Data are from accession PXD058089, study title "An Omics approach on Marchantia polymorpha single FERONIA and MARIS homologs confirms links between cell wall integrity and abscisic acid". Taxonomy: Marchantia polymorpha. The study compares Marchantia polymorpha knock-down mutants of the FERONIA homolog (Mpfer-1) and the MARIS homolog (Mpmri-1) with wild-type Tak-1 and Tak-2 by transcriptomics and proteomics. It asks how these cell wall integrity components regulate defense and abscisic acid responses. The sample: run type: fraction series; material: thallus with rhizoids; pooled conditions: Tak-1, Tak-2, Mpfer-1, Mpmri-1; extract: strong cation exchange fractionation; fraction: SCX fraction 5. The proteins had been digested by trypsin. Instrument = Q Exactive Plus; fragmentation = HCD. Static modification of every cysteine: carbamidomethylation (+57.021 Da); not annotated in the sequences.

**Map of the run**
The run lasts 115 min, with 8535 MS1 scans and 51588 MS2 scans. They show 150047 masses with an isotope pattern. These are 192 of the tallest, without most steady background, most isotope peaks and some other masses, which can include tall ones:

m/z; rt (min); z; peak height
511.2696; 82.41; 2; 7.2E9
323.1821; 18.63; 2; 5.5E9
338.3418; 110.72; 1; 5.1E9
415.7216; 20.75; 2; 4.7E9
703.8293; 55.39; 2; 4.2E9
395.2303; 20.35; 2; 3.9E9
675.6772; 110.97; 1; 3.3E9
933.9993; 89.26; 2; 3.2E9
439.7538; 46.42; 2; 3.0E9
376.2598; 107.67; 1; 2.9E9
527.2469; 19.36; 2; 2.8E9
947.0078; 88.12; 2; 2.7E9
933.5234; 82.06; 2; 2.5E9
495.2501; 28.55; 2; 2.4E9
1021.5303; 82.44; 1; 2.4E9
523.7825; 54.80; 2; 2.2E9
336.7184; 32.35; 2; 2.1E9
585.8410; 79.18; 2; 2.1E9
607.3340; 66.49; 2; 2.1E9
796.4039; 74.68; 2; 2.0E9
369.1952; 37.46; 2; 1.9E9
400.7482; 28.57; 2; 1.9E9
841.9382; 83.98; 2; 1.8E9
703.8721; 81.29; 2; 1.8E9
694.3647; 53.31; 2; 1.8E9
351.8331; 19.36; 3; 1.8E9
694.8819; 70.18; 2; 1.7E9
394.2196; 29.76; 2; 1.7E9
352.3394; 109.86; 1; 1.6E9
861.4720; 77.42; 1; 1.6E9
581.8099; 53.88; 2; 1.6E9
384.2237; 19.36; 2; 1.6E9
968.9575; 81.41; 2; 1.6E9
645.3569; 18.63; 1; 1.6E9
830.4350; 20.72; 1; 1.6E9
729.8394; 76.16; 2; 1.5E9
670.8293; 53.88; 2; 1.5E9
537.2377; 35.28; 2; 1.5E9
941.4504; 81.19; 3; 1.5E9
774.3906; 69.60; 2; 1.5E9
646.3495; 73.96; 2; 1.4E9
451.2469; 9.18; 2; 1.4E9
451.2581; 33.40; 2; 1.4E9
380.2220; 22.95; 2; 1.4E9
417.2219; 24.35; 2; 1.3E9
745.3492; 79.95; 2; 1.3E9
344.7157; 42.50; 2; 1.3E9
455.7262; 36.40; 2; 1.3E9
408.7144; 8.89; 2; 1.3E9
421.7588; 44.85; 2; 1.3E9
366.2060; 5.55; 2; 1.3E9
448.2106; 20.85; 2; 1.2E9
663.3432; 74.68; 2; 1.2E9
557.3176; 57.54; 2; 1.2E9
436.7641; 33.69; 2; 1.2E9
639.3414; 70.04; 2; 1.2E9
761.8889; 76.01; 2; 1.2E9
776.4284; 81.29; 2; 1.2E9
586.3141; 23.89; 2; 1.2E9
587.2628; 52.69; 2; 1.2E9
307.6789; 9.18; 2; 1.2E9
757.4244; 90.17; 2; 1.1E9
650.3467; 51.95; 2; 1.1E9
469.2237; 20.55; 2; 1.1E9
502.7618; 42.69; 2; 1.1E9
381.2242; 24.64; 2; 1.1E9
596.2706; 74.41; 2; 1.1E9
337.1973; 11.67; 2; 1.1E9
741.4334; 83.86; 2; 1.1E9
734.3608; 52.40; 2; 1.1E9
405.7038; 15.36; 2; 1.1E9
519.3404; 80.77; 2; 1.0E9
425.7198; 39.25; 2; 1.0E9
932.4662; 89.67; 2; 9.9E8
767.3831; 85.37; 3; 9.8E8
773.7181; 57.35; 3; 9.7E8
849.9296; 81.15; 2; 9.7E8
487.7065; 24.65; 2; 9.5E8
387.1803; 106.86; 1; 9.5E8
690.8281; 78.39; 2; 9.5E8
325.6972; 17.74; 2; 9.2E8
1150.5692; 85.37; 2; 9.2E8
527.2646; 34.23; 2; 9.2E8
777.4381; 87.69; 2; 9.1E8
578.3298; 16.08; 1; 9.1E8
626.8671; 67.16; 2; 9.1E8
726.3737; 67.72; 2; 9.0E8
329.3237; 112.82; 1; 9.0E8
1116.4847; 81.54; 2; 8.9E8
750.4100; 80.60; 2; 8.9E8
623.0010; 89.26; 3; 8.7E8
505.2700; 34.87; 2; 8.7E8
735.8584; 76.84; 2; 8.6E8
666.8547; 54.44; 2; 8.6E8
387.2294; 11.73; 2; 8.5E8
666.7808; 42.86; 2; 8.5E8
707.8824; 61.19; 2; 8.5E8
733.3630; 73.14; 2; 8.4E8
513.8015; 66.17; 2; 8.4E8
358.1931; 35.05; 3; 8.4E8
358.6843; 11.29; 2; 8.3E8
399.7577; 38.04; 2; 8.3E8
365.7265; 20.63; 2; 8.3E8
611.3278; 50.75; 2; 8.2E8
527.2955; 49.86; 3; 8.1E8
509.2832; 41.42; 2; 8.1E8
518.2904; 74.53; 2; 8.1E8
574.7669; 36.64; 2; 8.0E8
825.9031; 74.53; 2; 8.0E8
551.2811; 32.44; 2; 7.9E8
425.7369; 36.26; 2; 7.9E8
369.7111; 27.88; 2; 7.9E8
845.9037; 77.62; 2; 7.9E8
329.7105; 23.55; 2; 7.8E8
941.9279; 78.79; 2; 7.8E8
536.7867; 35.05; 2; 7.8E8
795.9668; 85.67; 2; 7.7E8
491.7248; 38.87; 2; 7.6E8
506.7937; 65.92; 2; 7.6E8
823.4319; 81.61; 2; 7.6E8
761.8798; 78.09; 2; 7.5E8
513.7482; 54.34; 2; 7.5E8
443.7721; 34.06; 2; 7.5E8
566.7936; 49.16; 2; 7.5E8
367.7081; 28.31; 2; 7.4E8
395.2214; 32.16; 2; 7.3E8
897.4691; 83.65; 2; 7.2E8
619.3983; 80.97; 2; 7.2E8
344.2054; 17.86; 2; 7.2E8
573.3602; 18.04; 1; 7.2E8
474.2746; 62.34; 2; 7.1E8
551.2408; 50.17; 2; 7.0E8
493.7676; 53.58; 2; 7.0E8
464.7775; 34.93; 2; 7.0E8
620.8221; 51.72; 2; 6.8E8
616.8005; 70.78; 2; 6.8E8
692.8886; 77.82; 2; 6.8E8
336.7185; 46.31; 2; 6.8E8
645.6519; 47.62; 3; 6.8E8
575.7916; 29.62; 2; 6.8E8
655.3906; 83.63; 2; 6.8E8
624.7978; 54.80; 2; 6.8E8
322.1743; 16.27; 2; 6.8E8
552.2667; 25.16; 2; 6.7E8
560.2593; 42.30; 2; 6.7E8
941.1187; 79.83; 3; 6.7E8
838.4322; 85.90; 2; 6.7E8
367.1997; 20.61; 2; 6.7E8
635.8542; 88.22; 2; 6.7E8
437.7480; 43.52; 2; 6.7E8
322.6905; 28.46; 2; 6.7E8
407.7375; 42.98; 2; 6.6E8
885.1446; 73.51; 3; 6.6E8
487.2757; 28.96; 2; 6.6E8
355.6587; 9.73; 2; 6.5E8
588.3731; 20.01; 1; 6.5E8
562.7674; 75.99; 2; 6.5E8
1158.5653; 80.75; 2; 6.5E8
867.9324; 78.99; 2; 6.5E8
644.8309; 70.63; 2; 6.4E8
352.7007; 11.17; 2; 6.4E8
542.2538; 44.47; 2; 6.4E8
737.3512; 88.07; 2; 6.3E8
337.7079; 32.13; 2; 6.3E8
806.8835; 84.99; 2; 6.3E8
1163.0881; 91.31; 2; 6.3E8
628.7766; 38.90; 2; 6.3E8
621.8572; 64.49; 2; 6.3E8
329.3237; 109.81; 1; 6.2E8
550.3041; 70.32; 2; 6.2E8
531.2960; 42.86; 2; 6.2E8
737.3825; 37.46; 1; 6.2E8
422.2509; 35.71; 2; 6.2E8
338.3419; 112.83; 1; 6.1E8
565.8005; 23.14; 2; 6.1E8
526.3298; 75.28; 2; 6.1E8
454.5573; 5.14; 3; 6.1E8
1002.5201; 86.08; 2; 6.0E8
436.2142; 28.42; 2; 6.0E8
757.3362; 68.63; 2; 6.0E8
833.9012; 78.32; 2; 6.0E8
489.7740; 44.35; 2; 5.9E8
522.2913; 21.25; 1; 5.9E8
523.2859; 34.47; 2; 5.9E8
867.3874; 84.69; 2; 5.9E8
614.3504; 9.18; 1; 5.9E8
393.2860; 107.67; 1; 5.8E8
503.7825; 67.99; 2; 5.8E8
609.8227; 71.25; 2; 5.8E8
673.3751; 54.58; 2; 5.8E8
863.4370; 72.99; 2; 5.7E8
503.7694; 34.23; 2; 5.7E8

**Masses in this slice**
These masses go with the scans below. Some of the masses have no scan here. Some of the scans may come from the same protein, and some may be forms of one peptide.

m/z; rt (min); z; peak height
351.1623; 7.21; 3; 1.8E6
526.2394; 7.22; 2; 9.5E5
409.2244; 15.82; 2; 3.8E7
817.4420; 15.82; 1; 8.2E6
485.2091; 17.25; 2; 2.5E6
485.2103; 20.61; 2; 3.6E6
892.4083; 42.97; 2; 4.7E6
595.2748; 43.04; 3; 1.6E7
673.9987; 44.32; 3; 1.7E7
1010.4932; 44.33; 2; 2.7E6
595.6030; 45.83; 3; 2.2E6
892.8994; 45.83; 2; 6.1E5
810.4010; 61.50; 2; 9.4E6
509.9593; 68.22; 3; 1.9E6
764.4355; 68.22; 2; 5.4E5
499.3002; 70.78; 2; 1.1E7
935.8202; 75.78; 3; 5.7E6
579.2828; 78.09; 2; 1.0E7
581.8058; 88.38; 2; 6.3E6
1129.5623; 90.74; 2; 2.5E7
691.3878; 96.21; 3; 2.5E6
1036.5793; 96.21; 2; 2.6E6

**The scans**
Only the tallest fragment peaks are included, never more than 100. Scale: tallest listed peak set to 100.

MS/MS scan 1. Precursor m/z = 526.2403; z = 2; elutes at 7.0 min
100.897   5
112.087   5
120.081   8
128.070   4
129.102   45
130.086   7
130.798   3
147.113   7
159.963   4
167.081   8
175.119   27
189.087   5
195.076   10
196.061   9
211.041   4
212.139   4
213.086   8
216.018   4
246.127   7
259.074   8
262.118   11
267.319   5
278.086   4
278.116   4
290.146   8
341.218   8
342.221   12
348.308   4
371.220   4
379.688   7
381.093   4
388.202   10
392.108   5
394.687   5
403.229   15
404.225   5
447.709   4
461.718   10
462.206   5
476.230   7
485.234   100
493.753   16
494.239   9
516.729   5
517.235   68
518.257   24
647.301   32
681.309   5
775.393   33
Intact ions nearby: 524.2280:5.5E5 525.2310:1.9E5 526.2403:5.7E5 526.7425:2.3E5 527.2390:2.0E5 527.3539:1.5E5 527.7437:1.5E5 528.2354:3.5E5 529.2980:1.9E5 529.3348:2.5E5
Ions assigned: {"112.087": "imm(R-NH3)", "175.119": "y1", "213.086": "b2-CH4SO", "259.074": "b2-H2O", "290.146": "y2", "379.688": "y6-NH3++", "388.202": "y6++", "403.229": "y3", "461.718": "y7++", "494.239": "precursor-CH4SO++", "517.235": "precursor-H2O++", "518.257": "y4", "647.301": "y5", "775.393": "y6"}
Best match: EM(+15.99)KEDIDR, probability 0.99
Protein: Kinesin-like calmodulin-binding protein (AXG93_4225s1170, A0A176WSK4)

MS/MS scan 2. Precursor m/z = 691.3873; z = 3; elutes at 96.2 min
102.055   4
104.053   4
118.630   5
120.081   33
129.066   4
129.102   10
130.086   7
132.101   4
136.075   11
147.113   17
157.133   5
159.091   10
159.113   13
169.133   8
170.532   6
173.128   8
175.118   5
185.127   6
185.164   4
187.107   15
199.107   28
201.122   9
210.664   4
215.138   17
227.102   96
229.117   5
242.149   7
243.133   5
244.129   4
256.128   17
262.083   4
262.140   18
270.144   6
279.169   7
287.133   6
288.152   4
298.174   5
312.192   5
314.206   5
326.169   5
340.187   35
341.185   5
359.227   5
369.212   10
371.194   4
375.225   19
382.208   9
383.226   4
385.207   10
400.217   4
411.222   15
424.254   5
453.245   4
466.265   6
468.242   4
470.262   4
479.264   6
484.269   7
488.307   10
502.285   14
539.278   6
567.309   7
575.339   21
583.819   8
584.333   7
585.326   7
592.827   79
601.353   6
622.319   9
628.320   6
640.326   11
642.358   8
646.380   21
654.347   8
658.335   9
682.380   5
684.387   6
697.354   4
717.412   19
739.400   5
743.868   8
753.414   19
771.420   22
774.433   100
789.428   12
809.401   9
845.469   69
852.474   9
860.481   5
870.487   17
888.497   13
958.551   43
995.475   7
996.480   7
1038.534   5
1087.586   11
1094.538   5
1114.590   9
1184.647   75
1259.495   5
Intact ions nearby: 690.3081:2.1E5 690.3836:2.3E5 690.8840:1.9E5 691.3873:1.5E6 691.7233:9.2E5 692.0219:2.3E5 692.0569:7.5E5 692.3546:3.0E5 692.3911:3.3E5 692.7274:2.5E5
Ions assigned: {"102.055": "imm(E)", "129.066": "int AG", "129.102": "y1-H2O", "130.086": "y1-NH3", "147.113": "y1", "157.133": "int LA-CO", "159.113": "a2", "173.128": "int SI-CO", "185.127": "int LA", "187.107": "b2", "199.107": "int PE-CO", "201.122": "int SI", "215.138": "int TL", "227.102": "int PE", "229.117": "int LD", "242.149": "int LAG", "243.133": "int EL", "244.129": "y2-H2O", "256.128": "b3-H2O", "262.140": "y2", "270.144": "int SSI-H2O", "279.169": "y5-H2O++", "287.133": "int GAAS", "288.152": "int SSI", "314.206": "int TLV", "326.169": "int VPE", "340.187": "int PEL", "369.212": "b4-H2O", "371.194": "int ELAG", "375.225": "y3", "411.222": "int PELA", "468.242": "int PELAG", "488.307": "y4", "539.278": "int PELAGA", "575.339": "y5", "583.819": "y12-H2O++", "592.827": "y12++", "642.358": "y13++", "646.380": "y6", "658.335": "b7-H2O", "717.412": "y7", "771.420": "b8-H2O", "774.433": "y8", "789.428": "b8", "845.469": "y9", "870.487": "b9-H2O", "888.497": "b9", "958.551": "y10", "1087.586": "y11", "1114.590": "b11", "1184.647": "y12"}
Best match: VSSISTTLVPELAGAASILDK, probability 0.99
Protein: Kinesin-like calmodulin-binding protein (AXG93_4225s1170, A0A176WSK4)

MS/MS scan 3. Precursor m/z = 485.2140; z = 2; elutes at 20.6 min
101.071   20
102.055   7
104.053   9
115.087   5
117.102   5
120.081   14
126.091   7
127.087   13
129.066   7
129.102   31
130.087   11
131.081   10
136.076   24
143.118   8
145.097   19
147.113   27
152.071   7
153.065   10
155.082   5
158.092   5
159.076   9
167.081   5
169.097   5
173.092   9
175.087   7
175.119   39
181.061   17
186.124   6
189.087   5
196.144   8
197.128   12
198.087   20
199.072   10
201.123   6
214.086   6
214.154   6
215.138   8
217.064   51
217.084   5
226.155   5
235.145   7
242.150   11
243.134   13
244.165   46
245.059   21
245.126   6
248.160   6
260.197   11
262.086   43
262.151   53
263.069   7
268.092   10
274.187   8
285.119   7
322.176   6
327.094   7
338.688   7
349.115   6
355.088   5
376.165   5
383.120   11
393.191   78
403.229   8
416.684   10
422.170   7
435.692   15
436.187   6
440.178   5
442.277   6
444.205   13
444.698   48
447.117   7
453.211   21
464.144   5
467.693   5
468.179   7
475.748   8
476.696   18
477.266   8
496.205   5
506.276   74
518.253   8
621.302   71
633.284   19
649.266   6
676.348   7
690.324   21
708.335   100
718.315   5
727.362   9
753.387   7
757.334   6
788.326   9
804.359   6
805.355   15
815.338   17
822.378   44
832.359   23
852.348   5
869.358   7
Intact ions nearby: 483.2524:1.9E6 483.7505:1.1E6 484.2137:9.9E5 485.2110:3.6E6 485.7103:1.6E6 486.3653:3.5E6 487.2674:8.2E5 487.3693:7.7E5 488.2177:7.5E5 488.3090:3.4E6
Ions assigned: {"104.053": "imm(M)", "158.092": "y1-NH3", "175.119": "y1", "198.087": "b2-CH4SO", "245.059": "b2-NH3", "245.126": "y2-NH3", "262.086": "b2", "262.151": "y2", "285.119": "b3-CH4SO", "349.115": "b3", "376.165": "y3-NH3", "393.191": "y3", "447.117": "b4-NH3", "453.211": "precursor-CH4SO++", "464.144": "b4", "476.696": "precursor-NH3++", "506.276": "y4", "621.302": "y5", "690.324": "y6-H2O", "708.335": "y6", "804.359": "y7-H2O", "805.355": "y7-NH3", "822.378": "y7"}
Best match: M(+15.99)NSDLMSR, probability 0.90
Protein: Kinesin-like calmodulin-binding protein (AXG93_4225s1170, A0A176WSK4)

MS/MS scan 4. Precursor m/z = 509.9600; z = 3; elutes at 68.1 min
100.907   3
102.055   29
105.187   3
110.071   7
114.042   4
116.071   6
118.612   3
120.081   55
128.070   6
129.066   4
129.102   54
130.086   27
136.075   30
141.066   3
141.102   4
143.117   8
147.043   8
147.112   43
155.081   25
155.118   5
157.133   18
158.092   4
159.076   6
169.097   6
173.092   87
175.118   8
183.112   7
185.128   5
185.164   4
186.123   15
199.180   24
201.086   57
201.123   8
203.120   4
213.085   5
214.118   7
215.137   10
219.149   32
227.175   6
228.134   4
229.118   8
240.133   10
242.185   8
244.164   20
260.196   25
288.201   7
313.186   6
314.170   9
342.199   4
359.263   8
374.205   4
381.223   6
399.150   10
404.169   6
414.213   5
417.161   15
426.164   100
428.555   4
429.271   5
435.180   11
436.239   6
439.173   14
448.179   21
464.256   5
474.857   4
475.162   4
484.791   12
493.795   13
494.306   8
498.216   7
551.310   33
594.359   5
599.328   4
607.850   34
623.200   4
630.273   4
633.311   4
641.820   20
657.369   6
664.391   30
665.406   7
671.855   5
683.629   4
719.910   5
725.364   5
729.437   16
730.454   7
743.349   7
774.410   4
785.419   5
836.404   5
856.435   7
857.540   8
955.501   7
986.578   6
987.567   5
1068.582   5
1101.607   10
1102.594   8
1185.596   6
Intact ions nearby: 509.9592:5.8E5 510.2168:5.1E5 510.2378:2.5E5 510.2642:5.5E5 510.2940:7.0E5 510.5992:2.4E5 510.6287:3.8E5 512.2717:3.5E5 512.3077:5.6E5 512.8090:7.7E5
Ions assigned: {"102.055": "imm(E)", "129.102": "y1-H2O", "130.086": "y1-NH3", "147.112": "y1", "173.092": "a2", "201.086": "b2", "242.185": "y2-H2O", "260.196": "y2", "314.170": "b3", "342.199": "int LLD", "359.263": "y3", "429.271": "y7++", "484.791": "y8-H2O++", "493.795": "y8++", "551.310": "y9++", "599.328": "y10-NH3++", "607.850": "y10++", "664.391": "y11++", "719.910": "y12-H2O++", "729.437": "y6", "857.540": "y7", "986.578": "y8", "1101.607": "y9"}
Best match: AELLDEKEQIVLK, probability 0.99
Protein: Kinesin-like calmodulin-binding protein (AXG93_4225s1170, A0A176WSK4)

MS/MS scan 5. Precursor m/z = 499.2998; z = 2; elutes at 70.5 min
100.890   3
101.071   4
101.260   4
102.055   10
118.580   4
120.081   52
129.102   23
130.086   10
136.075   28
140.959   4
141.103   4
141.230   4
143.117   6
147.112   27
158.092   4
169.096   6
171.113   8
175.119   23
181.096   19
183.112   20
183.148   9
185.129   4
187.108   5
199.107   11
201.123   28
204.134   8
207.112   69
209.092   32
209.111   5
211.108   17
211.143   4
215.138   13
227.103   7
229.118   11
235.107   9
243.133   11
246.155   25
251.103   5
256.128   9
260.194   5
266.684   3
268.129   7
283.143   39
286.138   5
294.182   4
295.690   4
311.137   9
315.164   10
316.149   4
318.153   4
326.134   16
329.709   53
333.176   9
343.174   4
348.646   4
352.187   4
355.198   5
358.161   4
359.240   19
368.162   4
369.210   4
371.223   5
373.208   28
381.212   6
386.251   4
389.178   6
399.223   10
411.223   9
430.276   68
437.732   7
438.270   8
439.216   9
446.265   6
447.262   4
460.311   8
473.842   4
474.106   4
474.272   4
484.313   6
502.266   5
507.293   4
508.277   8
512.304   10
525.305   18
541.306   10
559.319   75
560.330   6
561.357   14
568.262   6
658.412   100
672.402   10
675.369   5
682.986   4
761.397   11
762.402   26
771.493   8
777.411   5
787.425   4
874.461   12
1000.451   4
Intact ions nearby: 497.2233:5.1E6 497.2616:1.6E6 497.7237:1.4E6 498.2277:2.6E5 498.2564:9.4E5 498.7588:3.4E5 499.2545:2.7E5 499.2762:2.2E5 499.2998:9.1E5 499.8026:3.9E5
Ions assigned: {"102.055": "a1", "129.102": "y1-H2O", "130.086": "y1-NH3", "147.112": "y1", "199.107": "a2", "209.092": "b2-H2O", "227.103": "b2", "260.194": "y2", "268.129": "int PTS-H2O", "286.138": "int PTS", "329.709": "y6++", "386.251": "y7++", "399.223": "int IPTS", "460.311": "y4", "512.304": "int PTSLL", "561.357": "y5", "658.412": "y6", "771.493": "y7"}
Best match: EPIPTSLLK, probability 0.99
Protein: Kinesin-like calmodulin-binding protein (AXG93_4225s1170, A0A176WSK4)

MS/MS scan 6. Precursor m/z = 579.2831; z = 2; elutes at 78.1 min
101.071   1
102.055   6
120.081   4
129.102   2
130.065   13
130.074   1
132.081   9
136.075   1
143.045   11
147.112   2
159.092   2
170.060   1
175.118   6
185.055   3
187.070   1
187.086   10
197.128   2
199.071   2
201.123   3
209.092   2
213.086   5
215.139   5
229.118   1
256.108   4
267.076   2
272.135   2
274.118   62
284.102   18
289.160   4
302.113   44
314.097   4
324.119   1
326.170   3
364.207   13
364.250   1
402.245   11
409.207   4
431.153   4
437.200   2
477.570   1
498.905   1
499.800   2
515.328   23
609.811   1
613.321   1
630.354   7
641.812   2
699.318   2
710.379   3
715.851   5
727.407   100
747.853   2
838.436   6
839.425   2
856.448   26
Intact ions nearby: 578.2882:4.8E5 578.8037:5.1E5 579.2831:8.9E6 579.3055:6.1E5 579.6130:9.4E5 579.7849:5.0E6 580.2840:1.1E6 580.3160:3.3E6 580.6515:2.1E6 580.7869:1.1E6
Ions assigned: {"102.055": "imm(E)", "159.092": "imm(W)", "175.118": "y1", "201.123": "int DI-CO", "213.086": "int PD", "229.118": "int DI", "272.135": "y2-NH3", "274.118": "a2", "284.102": "b2-H2O", "289.160": "y2", "302.113": "b2", "326.170": "int PDI", "364.207": "y6++", "402.245": "y3", "431.153": "b3", "515.328": "y4", "630.354": "y5", "710.379": "y6-NH3", "727.407": "y6", "838.436": "y7-H2O", "839.425": "y7-NH3", "856.448": "y7"}
Best match: DWEPDILNR, probability 0.99
Protein: Kinesin-like calmodulin-binding protein (AXG93_4225s1170, A0A176WSK4)

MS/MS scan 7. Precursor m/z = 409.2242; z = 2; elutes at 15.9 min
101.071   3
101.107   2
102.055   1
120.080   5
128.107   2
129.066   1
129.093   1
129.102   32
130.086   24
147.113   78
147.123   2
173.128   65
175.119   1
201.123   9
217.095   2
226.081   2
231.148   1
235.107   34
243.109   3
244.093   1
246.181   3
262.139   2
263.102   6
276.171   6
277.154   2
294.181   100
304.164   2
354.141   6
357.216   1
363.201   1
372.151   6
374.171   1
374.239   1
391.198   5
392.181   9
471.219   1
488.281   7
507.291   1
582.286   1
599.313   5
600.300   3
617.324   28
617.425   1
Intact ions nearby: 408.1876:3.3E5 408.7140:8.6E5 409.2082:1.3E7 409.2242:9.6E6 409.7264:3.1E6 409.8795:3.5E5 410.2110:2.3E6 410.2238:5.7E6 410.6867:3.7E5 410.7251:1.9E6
Ions assigned: {"101.071": "imm(Q)", "101.107": "imm(K)", "102.055": "imm(E)", "129.102": "y1-H2O", "130.086": "y1-NH3", "147.113": "y1", "173.128": "a2", "201.123": "b2", "226.081": "int EN-H2O", "243.109": "int NQ", "244.093": "int EN", "246.181": "y2", "354.141": "int ENQ-H2O", "357.216": "y3-NH3", "372.151": "int ENQ", "374.239": "y3", "471.219": "int ENQV", "488.281": "y4", "599.313": "y5-H2O", "600.300": "y5-NH3", "617.324": "y5"}
Best match: SLENQVK, probability 0.90
Protein: Kinesin-like calmodulin-binding protein (AXG93_4225s1170, A0A176WSK4)

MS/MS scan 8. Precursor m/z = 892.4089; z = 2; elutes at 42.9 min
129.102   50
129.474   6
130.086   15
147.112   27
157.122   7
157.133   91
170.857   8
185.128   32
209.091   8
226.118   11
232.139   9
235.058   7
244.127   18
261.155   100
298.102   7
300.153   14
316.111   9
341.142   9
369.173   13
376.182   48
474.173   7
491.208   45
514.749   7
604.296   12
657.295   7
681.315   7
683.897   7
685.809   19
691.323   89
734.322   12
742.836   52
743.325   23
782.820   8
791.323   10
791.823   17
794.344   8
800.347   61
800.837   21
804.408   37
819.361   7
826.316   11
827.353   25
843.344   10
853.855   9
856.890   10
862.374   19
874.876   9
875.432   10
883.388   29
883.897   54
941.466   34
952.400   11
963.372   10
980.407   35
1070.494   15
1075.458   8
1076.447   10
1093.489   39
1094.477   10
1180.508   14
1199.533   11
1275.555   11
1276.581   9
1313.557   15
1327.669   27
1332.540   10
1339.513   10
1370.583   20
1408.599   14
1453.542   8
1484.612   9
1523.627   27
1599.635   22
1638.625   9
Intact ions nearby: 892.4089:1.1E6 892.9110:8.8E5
Ions assigned: {"129.102": "y1-H2O", "130.086": "y1-NH3", "147.112": "y1", "157.133": "a2", "185.128": "b2", "244.127": "y2-NH3", "261.155": "y2", "300.153": "b3", "376.182": "y3", "491.208": "y4", "604.296": "y5", "657.295": "y11++", "685.809": "y12++", "691.323": "y6", "734.322": "y13-NH3++", "742.836": "y13++", "791.823": "y14-NH3++", "800.347": "y14++", "804.408": "y7", "819.361": "b15++", "826.316": "b8-NH3", "843.344": "b8", "856.890": "y15++", "883.388": "precursor-H2O++", "883.897": "precursor-NH3++", "941.466": "y8", "963.372": "b9-NH3", "980.407": "b9", "1070.494": "y9", "1076.447": "b10-NH3", "1093.489": "b10", "1180.508": "b11", "1199.533": "y10", "1276.581": "b12-NH3"}
Best match: AIDNGNEEHISLDDNK, probability 0.99
Protein: Kinesin-like calmodulin-binding protein (AXG93_4225s1170, A0A176WSK4)

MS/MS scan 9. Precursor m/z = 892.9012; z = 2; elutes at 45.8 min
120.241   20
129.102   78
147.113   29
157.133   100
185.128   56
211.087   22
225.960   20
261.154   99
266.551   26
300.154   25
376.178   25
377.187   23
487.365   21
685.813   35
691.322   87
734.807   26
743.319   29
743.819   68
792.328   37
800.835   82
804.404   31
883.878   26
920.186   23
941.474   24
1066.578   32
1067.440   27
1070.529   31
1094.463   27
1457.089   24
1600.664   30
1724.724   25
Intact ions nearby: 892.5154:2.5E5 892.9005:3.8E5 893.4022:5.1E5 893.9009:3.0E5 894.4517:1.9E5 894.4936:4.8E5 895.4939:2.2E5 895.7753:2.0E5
Against scan 8, this peptide measures about 0.98 Da heavier. Shared peaks include that scan's b3, y1, y2, y3, y6, y7, y8 and y12++. Moved by the same mass, divided by the ion's charge: that scan's b10 to 1094.463, y13++ to 743.319, y14++ to 800.835.
Ions assigned: {"129.102": "y1-H2O", "147.113": "y1", "157.133": "a2", "185.128": "b2", "261.154": "y2", "300.154": "b3", "376.178": "y3", "685.813": "y12++", "691.322": "y6", "734.807": "y13-NH3++", "743.319": "y13++", "792.328": "y14-NH3++", "800.835": "y14++", "804.404": "y7", "883.878": "precursor-H2O++", "941.474": "y8", "1094.463": "b10", "1600.664": "y14"}
Best match: AIDN(+0.98)GNEEHISLDDNK, probability 0.95
Protein: Kinesin-like calmodulin-binding protein (AXG93_4225s1170, A0A176WSK4)

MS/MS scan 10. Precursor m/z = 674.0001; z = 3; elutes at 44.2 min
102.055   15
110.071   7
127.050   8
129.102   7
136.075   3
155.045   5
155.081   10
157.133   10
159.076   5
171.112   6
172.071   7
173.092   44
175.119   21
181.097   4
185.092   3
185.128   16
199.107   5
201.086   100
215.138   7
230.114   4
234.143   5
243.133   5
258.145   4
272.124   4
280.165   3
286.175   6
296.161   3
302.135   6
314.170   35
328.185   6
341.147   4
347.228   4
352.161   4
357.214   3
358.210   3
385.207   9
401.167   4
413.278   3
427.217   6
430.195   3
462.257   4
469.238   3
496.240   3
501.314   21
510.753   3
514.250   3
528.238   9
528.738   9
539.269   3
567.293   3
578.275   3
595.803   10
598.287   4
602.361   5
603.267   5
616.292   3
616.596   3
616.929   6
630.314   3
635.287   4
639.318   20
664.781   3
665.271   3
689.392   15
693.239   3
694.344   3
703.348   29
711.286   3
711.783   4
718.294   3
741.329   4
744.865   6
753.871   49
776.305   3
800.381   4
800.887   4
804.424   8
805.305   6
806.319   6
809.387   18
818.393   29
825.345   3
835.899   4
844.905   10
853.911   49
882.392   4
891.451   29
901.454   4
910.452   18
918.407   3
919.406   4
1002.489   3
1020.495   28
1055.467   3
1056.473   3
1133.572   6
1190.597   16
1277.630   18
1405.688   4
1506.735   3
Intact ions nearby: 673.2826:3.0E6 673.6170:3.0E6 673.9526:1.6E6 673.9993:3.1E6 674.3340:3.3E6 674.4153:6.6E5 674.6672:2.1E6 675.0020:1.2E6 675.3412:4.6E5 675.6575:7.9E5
Ions assigned: {"102.055": "imm(E)", "157.133": "int IA-CO", "159.076": "int TG", "171.112": "int GL", "173.092": "a2", "175.119": "y1", "181.097": "int TP-H2O", "185.128": "int IA", "199.107": "int TP", "201.086": "b2", "215.138": "int EI-CO", "230.114": "int TGA", "243.133": "int EI", "258.145": "int SGL", "286.175": "a3", "296.161": "b3-H2O", "302.135": "int AET", "314.170": "b3", "357.214": "a4", "385.207": "b4", "401.167": "int DSTP", "496.240": "b5-H2O", "501.314": "y4", "510.753": "y9++", "514.250": "b5", "567.293": "y10++", "595.803": "y11++", "602.361": "y5", "630.314": "y12-H2O++", "639.318": "y12++", "689.392": "y6", "694.344": "y14-H2O++", "703.348": "y14++", "744.865": "y15-H2O++", "753.871": "y15++", "804.424": "y7", "809.387": "y16-H2O++", "818.393": "y16++", "844.905": "y17-H2O++", "853.911": "y17++", "891.451": "y8", "901.454": "y18-H2O++", "910.452": "y18++", "1002.489": "y9-H2O", "1020.495": "y9", "1133.572": "y10", "1190.597": "y11", "1277.630": "y12", "1405.688": "y14", "1506.735": "y15"}
Best match: AEIAETGASGLESDSTPTKR, probability 0.99
Protein: Kinesin-like calmodulin-binding protein (AXG93_4225s1170, A0A176WSK4)

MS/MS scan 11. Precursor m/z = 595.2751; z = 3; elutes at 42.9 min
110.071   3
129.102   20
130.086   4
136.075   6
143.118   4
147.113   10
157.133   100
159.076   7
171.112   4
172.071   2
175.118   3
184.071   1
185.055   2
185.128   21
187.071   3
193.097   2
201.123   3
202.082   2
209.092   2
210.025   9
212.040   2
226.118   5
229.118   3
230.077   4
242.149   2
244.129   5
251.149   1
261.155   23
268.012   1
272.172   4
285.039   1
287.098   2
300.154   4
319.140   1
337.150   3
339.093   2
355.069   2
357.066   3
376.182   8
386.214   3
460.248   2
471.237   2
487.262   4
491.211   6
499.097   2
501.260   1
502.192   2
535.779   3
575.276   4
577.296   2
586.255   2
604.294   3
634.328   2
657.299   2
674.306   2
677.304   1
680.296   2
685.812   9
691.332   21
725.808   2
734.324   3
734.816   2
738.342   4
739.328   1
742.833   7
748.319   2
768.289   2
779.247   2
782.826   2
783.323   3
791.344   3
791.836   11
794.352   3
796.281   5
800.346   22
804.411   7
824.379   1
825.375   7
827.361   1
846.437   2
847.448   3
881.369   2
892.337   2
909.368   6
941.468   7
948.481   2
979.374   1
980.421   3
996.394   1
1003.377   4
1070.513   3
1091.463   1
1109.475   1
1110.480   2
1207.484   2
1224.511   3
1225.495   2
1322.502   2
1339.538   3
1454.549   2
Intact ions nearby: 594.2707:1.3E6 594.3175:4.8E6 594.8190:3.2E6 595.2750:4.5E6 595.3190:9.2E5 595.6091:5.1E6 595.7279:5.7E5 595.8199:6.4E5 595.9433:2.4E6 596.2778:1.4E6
The same neutral mass as scan 8, at another charge and at about the same time. Shared peaks include that scan's y5, y7, y8, y9, y11++, y12++, y13++ and y14++.
Ions assigned: {"110.071": "imm(H)", "129.102": "y1-H2O", "130.086": "y1-NH3", "147.113": "y1", "157.133": "a2", "172.071": "int NG", "185.128": "b2", "201.123": "int IS", "202.082": "int DN-CO", "229.118": "int ID", "230.077": "int DN", "244.129": "y2-NH3", "251.149": "int HI", "261.155": "y2", "287.098": "int DNG", "300.154": "b3", "376.182": "y3", "471.237": "y8++", "491.211": "y4", "604.294": "y5", "657.299": "y11++", "677.304": "y12-NH3++", "685.812": "y12++", "734.324": "y13-NH3++", "742.833": "y13++", "791.344": "y14-H2O++", "791.836": "y14-NH3++", "800.346": "y14++", "804.411": "y7", "941.468": "y8", "1070.513": "y9"}
Best match: AIDNGNEEHISLDDNK, probability 0.99
Protein: Kinesin-like calmodulin-binding protein (AXG93_4225s1170, A0A176WSK4)

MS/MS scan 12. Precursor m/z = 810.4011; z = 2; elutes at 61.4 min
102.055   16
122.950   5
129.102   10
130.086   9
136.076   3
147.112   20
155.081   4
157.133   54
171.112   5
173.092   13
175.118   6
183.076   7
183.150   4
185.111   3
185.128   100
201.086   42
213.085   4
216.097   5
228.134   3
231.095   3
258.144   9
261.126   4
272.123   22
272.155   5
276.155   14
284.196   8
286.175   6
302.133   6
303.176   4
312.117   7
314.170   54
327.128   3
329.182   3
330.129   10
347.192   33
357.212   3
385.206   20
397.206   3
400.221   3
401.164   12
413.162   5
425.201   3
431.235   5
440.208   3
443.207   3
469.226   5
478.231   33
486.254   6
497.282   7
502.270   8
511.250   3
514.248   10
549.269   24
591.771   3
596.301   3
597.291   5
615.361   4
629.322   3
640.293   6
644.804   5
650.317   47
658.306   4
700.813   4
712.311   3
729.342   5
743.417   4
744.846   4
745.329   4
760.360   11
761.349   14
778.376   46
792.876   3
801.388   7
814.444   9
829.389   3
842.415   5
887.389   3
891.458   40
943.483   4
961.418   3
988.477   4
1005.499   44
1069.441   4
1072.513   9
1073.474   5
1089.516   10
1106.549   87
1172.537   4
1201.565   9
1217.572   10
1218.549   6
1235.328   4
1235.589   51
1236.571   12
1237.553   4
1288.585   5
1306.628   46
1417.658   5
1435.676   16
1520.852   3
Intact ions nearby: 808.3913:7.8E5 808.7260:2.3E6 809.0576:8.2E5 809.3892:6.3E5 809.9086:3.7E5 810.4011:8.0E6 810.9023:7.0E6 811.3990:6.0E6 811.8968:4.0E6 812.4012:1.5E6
Ions assigned: {"102.055": "imm(E)", "129.102": "y1-H2O", "130.086": "y1-NH3", "147.112": "y1", "155.081": "int TA-H2O", "157.133": "a2", "173.092": "int TA", "183.076": "int AE-H2O", "185.128": "b2", "201.086": "int AE", "213.085": "int ET-H2O", "216.097": "int TN", "228.134": "int NL", "231.095": "int ET", "258.144": "y2-H2O", "272.123": "int AEA", "276.155": "y2", "286.175": "a3", "302.133": "int AET", "312.117": "int EAE-H2O", "314.170": "b3", "329.182": "y3-H2O", "330.129": "int EAE", "347.192": "y3", "357.212": "a4", "385.206": "b4", "401.164": "int AEAE", "478.231": "y4", "486.254": "a5", "514.248": "b5", "549.269": "y5", "597.291": "b6-H2O", "650.317": "y6", "712.311": "b7-NH3", "729.342": "b7", "744.846": "y14-H2O++", "760.360": "y7-H2O", "761.349": "y7-NH3", "778.376": "y7", "801.388": "precursor-H2O++", "891.458": "y8", "988.477": "y9-NH3", "1005.499": "y9", "1089.516": "y10-NH3", "1106.549": "y10", "1217.572": "y11-H2O", "1235.589": "y11", "1306.628": "y12", "1417.658": "y13-H2O", "1435.676": "y13"}
Best match: LAEAETNLQTAMAEK, probability 0.99
Protein: Kinesin-like calmodulin-binding protein (AXG93_4225s1170, A0A176WSK4)

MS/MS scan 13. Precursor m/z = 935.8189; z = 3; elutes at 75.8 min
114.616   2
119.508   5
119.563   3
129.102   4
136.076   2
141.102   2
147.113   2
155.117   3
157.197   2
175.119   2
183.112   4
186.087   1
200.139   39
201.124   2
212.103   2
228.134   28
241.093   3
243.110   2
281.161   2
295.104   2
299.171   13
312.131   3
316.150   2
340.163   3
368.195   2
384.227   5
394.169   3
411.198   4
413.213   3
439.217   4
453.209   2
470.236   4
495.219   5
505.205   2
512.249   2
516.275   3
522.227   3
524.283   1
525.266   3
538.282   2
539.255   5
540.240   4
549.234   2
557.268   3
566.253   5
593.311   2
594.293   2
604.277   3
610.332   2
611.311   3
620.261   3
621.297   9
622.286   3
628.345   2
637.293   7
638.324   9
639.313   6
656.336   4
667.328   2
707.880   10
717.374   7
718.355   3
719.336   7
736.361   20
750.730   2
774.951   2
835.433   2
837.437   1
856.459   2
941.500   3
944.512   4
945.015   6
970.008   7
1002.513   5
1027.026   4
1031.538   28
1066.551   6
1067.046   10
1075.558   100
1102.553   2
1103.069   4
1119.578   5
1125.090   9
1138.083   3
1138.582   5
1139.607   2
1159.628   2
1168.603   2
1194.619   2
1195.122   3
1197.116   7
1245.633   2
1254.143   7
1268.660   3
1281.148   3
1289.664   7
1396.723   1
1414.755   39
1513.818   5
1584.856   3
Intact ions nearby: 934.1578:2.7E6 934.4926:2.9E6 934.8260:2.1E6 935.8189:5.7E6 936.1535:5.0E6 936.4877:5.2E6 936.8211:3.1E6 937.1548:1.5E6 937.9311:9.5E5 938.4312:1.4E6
Ions assigned: {"129.102": "y1-H2O", "136.076": "imm(Y)", "147.113": "y1", "186.087": "int AN", "200.139": "a2", "212.103": "int PN", "228.134": "b2", "243.110": "int ANG", "281.161": "b3-H2O", "299.171": "b3", "368.195": "int VPNG", "413.213": "b4", "439.217": "y3", "453.209": "b5-NH3", "470.236": "b5", "495.219": "int PNGPE", "516.275": "y9++", "538.282": "y4", "539.255": "b6-H2O", "540.240": "b6-NH3", "557.268": "b6", "566.253": "int PNGPEA", "638.324": "b7-H2O", "639.313": "b7-NH3", "656.336": "b7", "667.328": "y5", "707.880": "y13++", "736.361": "b8-NH3", "837.437": "y7", "941.500": "y18++", "970.008": "y19++", "1027.026": "y20++", "1031.538": "y9", "1066.551": "y21-H2O++", "1067.046": "y21-NH3++", "1075.558": "y21++", "1125.090": "y22++", "1159.628": "y10", "1168.603": "y23++", "1197.116": "y24++", "1245.633": "y25-NH3++", "1254.143": "y25++", "1281.148": "y26-NH3++", "1289.664": "y26++", "1414.755": "y13", "1513.818": "y14", "1584.856": "y15"}
Best match: NIANGSVPNGPEAAVPSAKPPGIEVYEK, probability 0.99
Protein: Kinesin-like calmodulin-binding protein (AXG93_4225s1170, A0A176WSK4)

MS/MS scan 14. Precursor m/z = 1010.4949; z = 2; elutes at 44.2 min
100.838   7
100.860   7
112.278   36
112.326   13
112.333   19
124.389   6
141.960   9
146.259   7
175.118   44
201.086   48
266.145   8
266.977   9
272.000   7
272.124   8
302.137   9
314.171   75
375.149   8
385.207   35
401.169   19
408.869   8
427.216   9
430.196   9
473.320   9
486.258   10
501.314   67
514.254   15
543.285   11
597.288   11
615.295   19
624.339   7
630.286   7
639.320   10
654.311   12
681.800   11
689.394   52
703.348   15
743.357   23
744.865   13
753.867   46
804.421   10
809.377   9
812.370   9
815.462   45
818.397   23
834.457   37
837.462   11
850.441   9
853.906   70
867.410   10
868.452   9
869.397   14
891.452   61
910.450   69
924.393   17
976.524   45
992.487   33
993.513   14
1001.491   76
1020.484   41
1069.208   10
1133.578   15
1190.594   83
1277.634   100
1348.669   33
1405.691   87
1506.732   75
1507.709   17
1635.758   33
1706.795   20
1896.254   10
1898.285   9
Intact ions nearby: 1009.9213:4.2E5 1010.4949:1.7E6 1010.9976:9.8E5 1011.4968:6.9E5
Same neutral mass as scan 10, at another charge and at about the same time. The peaks in common include scan 10's y12++, y14, y14++, y15, y15++, y16++, y17++ and y18++.
Ions assigned: {"175.118": "y1", "201.086": "b2", "302.137": "int AET", "314.171": "b3", "385.207": "b4", "401.169": "int DSTP", "486.258": "a5", "501.314": "y4", "514.254": "b5", "597.288": "b6-H2O", "615.295": "b6", "639.320": "y12++", "654.311": "b7-H2O", "689.394": "y6", "703.348": "y14++", "743.357": "b8", "744.865": "y15-H2O++", "753.867": "y15++", "804.421": "y7", "809.377": "y16-H2O++", "812.370": "b9-H2O", "818.397": "y16++", "853.906": "y17++", "869.397": "b10-H2O", "891.452": "y8", "910.450": "y18++", "1001.491": "precursor-H2O++", "1020.484": "y9", "1133.578": "y10", "1190.594": "y11", "1277.634": "y12", "1348.669": "y13", "1405.691": "y14", "1506.732": "y15", "1635.758": "y16", "1706.795": "y17"}
Best match: AEIAETGASGLESDSTPTKR, probability 0.99
Protein: Kinesin-like calmodulin-binding protein (AXG93_4225s1170, A0A176WSK4)

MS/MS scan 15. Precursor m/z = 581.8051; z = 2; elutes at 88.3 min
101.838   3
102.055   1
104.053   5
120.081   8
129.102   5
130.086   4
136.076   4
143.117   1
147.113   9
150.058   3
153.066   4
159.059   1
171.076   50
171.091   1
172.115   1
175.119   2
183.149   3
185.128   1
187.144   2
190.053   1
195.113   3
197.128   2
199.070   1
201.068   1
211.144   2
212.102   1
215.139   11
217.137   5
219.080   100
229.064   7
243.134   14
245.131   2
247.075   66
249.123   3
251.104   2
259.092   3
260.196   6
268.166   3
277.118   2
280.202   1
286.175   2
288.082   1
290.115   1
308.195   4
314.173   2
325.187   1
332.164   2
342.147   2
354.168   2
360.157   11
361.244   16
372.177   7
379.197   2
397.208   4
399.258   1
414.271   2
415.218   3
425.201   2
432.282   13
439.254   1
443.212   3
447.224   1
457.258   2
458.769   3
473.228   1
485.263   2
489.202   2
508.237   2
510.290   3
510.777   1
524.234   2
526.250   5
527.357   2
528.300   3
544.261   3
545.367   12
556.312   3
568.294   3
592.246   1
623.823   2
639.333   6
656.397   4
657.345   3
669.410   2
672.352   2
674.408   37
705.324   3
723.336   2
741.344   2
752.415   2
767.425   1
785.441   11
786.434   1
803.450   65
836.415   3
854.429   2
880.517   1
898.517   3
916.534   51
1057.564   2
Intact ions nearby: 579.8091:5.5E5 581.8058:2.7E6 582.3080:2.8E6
Ions assigned: {"102.055": "imm(E)", "104.053": "imm(M)", "129.102": "y1-H2O", "130.086": "y1-NH3", "147.113": "y1", "185.128": "int LA", "187.144": "int TL-CO", "197.128": "int TL-H2O", "215.139": "int TL", "217.137": "int ML-CO", "219.080": "a2", "229.064": "b2-H2O", "243.134": "int LE", "245.131": "int ML", "247.075": "b2", "259.092": "int EE", "260.196": "y2", "268.166": "int LAT-H2O", "286.175": "int LAT", "314.173": "int ELA", "332.164": "a3", "342.147": "b3-H2O", "354.168": "int LEE-H2O", "360.157": "b3", "361.244": "y3", "372.177": "int LEE", "399.258": "int LATL", "414.271": "y4-H2O", "415.218": "int ELAT", "432.282": "y4", "443.212": "int EELA", "458.769": "y8++", "485.263": "int LEEL", "489.202": "b4", "527.357": "y5-H2O", "545.367": "y5", "656.397": "y6-H2O", "674.408": "y6", "785.441": "y7-H2O", "803.450": "y7", "898.517": "y8-H2O", "916.534": "y8"}
Best match: DMLEELATLK, probability 0.99
Protein: Kinesin-like calmodulin-binding protein (AXG93_4225s1170, A0A176WSK4)

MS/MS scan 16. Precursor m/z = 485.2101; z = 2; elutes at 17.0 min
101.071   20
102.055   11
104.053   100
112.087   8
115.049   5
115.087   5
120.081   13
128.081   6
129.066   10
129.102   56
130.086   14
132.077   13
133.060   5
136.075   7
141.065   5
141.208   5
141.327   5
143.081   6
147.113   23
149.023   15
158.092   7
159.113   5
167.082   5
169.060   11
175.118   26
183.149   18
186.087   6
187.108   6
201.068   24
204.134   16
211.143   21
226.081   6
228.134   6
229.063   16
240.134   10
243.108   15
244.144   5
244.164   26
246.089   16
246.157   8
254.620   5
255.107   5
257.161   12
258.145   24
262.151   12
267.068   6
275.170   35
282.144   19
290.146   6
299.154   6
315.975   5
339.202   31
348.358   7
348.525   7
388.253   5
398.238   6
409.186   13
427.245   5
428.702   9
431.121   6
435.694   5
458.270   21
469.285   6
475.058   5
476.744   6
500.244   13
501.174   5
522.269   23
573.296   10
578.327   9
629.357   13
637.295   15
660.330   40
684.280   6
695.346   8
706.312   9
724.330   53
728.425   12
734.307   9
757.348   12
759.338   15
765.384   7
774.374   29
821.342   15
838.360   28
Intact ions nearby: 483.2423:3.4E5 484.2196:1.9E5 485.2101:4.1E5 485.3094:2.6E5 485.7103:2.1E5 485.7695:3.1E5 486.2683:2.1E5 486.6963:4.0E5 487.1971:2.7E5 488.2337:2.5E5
Ions assigned: {"104.053": "imm(M)", "112.087": "imm(R-NH3)", "158.092": "y1-NH3", "175.118": "y1", "229.063": "b2-NH3", "246.089": "b2", "262.151": "y2", "409.186": "y3", "431.121": "b4-NH3", "458.270": "y4-CH4SO", "522.269": "y4", "573.296": "y5-CH4SO", "637.295": "y5", "660.330": "y6-CH4SO", "706.312": "y6-H2O", "724.330": "y6", "774.374": "y7-CH4SO", "821.342": "y7-NH3", "838.360": "y7"}
Best match: MNSDLM(+15.99)SR, probability 0.99
Protein: Kinesin-like calmodulin-binding protein (AXG93_4225s1170, A0A176WSK4)

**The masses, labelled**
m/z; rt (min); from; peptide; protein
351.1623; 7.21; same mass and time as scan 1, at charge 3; EM(+15.99)KEDIDR; Kinesin-like calmodulin-binding protein (A0A176WSK4)
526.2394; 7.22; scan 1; EM(+15.99)KEDIDR; Kinesin-like calmodulin-binding protein (A0A176WSK4)
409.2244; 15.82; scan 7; SLENQVK; Kinesin-like calmodulin-binding protein (A0A176WSK4)
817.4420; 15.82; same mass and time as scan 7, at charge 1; SLENQVK; Kinesin-like calmodulin-binding protein (A0A176WSK4)
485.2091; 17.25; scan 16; MNSDLM(+15.99)SR; Kinesin-like calmodulin-binding protein (A0A176WSK4)
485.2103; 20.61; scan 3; M(+15.99)NSDLMSR; Kinesin-like calmodulin-binding protein (A0A176WSK4)
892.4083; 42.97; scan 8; AIDNGNEEHISLDDNK; Kinesin-like calmodulin-binding protein (A0A176WSK4)
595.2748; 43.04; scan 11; AIDNGNEEHISLDDNK; Kinesin-like calmodulin-binding protein (A0A176WSK4)
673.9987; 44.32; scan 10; AEIAETGASGLESDSTPTKR; Kinesin-like calmodulin-binding protein (A0A176WSK4)
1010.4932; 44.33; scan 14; AEIAETGASGLESDSTPTKR; Kinesin-like calmodulin-binding protein (A0A176WSK4)
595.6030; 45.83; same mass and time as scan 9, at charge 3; AIDN(+0.98)GNEEHISLDDNK; Kinesin-like calmodulin-binding protein (A0A176WSK4)
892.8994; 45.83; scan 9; AIDN(+0.98)GNEEHISLDDNK; Kinesin-like calmodulin-binding protein (A0A176WSK4)
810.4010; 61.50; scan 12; LAEAETNLQTAMAEK; Kinesin-like calmodulin-binding protein (A0A176WSK4)
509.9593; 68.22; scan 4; AELLDEKEQIVLK; Kinesin-like calmodulin-binding protein (A0A176WSK4)
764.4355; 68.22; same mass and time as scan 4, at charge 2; AELLDEKEQIVLK; Kinesin-like calmodulin-binding protein (A0A176WSK4)
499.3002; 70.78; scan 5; EPIPTSLLK; Kinesin-like calmodulin-binding protein (A0A176WSK4)
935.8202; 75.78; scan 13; NIANGSVPNGPEAAVPSAKPPGIEVYEK; Kinesin-like calmodulin-binding protein (A0A176WSK4)
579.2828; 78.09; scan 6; DWEPDILNR; Kinesin-like calmodulin-binding protein (A0A176WSK4)
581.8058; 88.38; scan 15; DMLEELATLK; Kinesin-like calmodulin-binding protein (A0A176WSK4)
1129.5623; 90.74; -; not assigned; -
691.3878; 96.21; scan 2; VSSISTTLVPELAGAASILDK; Kinesin-like calmodulin-binding protein (A0A176WSK4)
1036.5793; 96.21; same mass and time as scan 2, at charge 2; VSSISTTLVPELAGAASILDK; Kinesin-like calmodulin-binding protein (A0A176WSK4)

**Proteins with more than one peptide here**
- Scans 1, 2, 3, 4, 5, 6, 7, 8, 9, 10, 11, 12, 13, 14, 15 and 16: 12 peptides of Kinesin-like calmodulin-binding protein (AXG93_4225s1170, A0A176WSK4). These scans cover residues 212-232, 279-295, 495-510, 622-630, 759-786, 818-827, 838-885, 912-918 and 1024-1031 of its 1457 residues.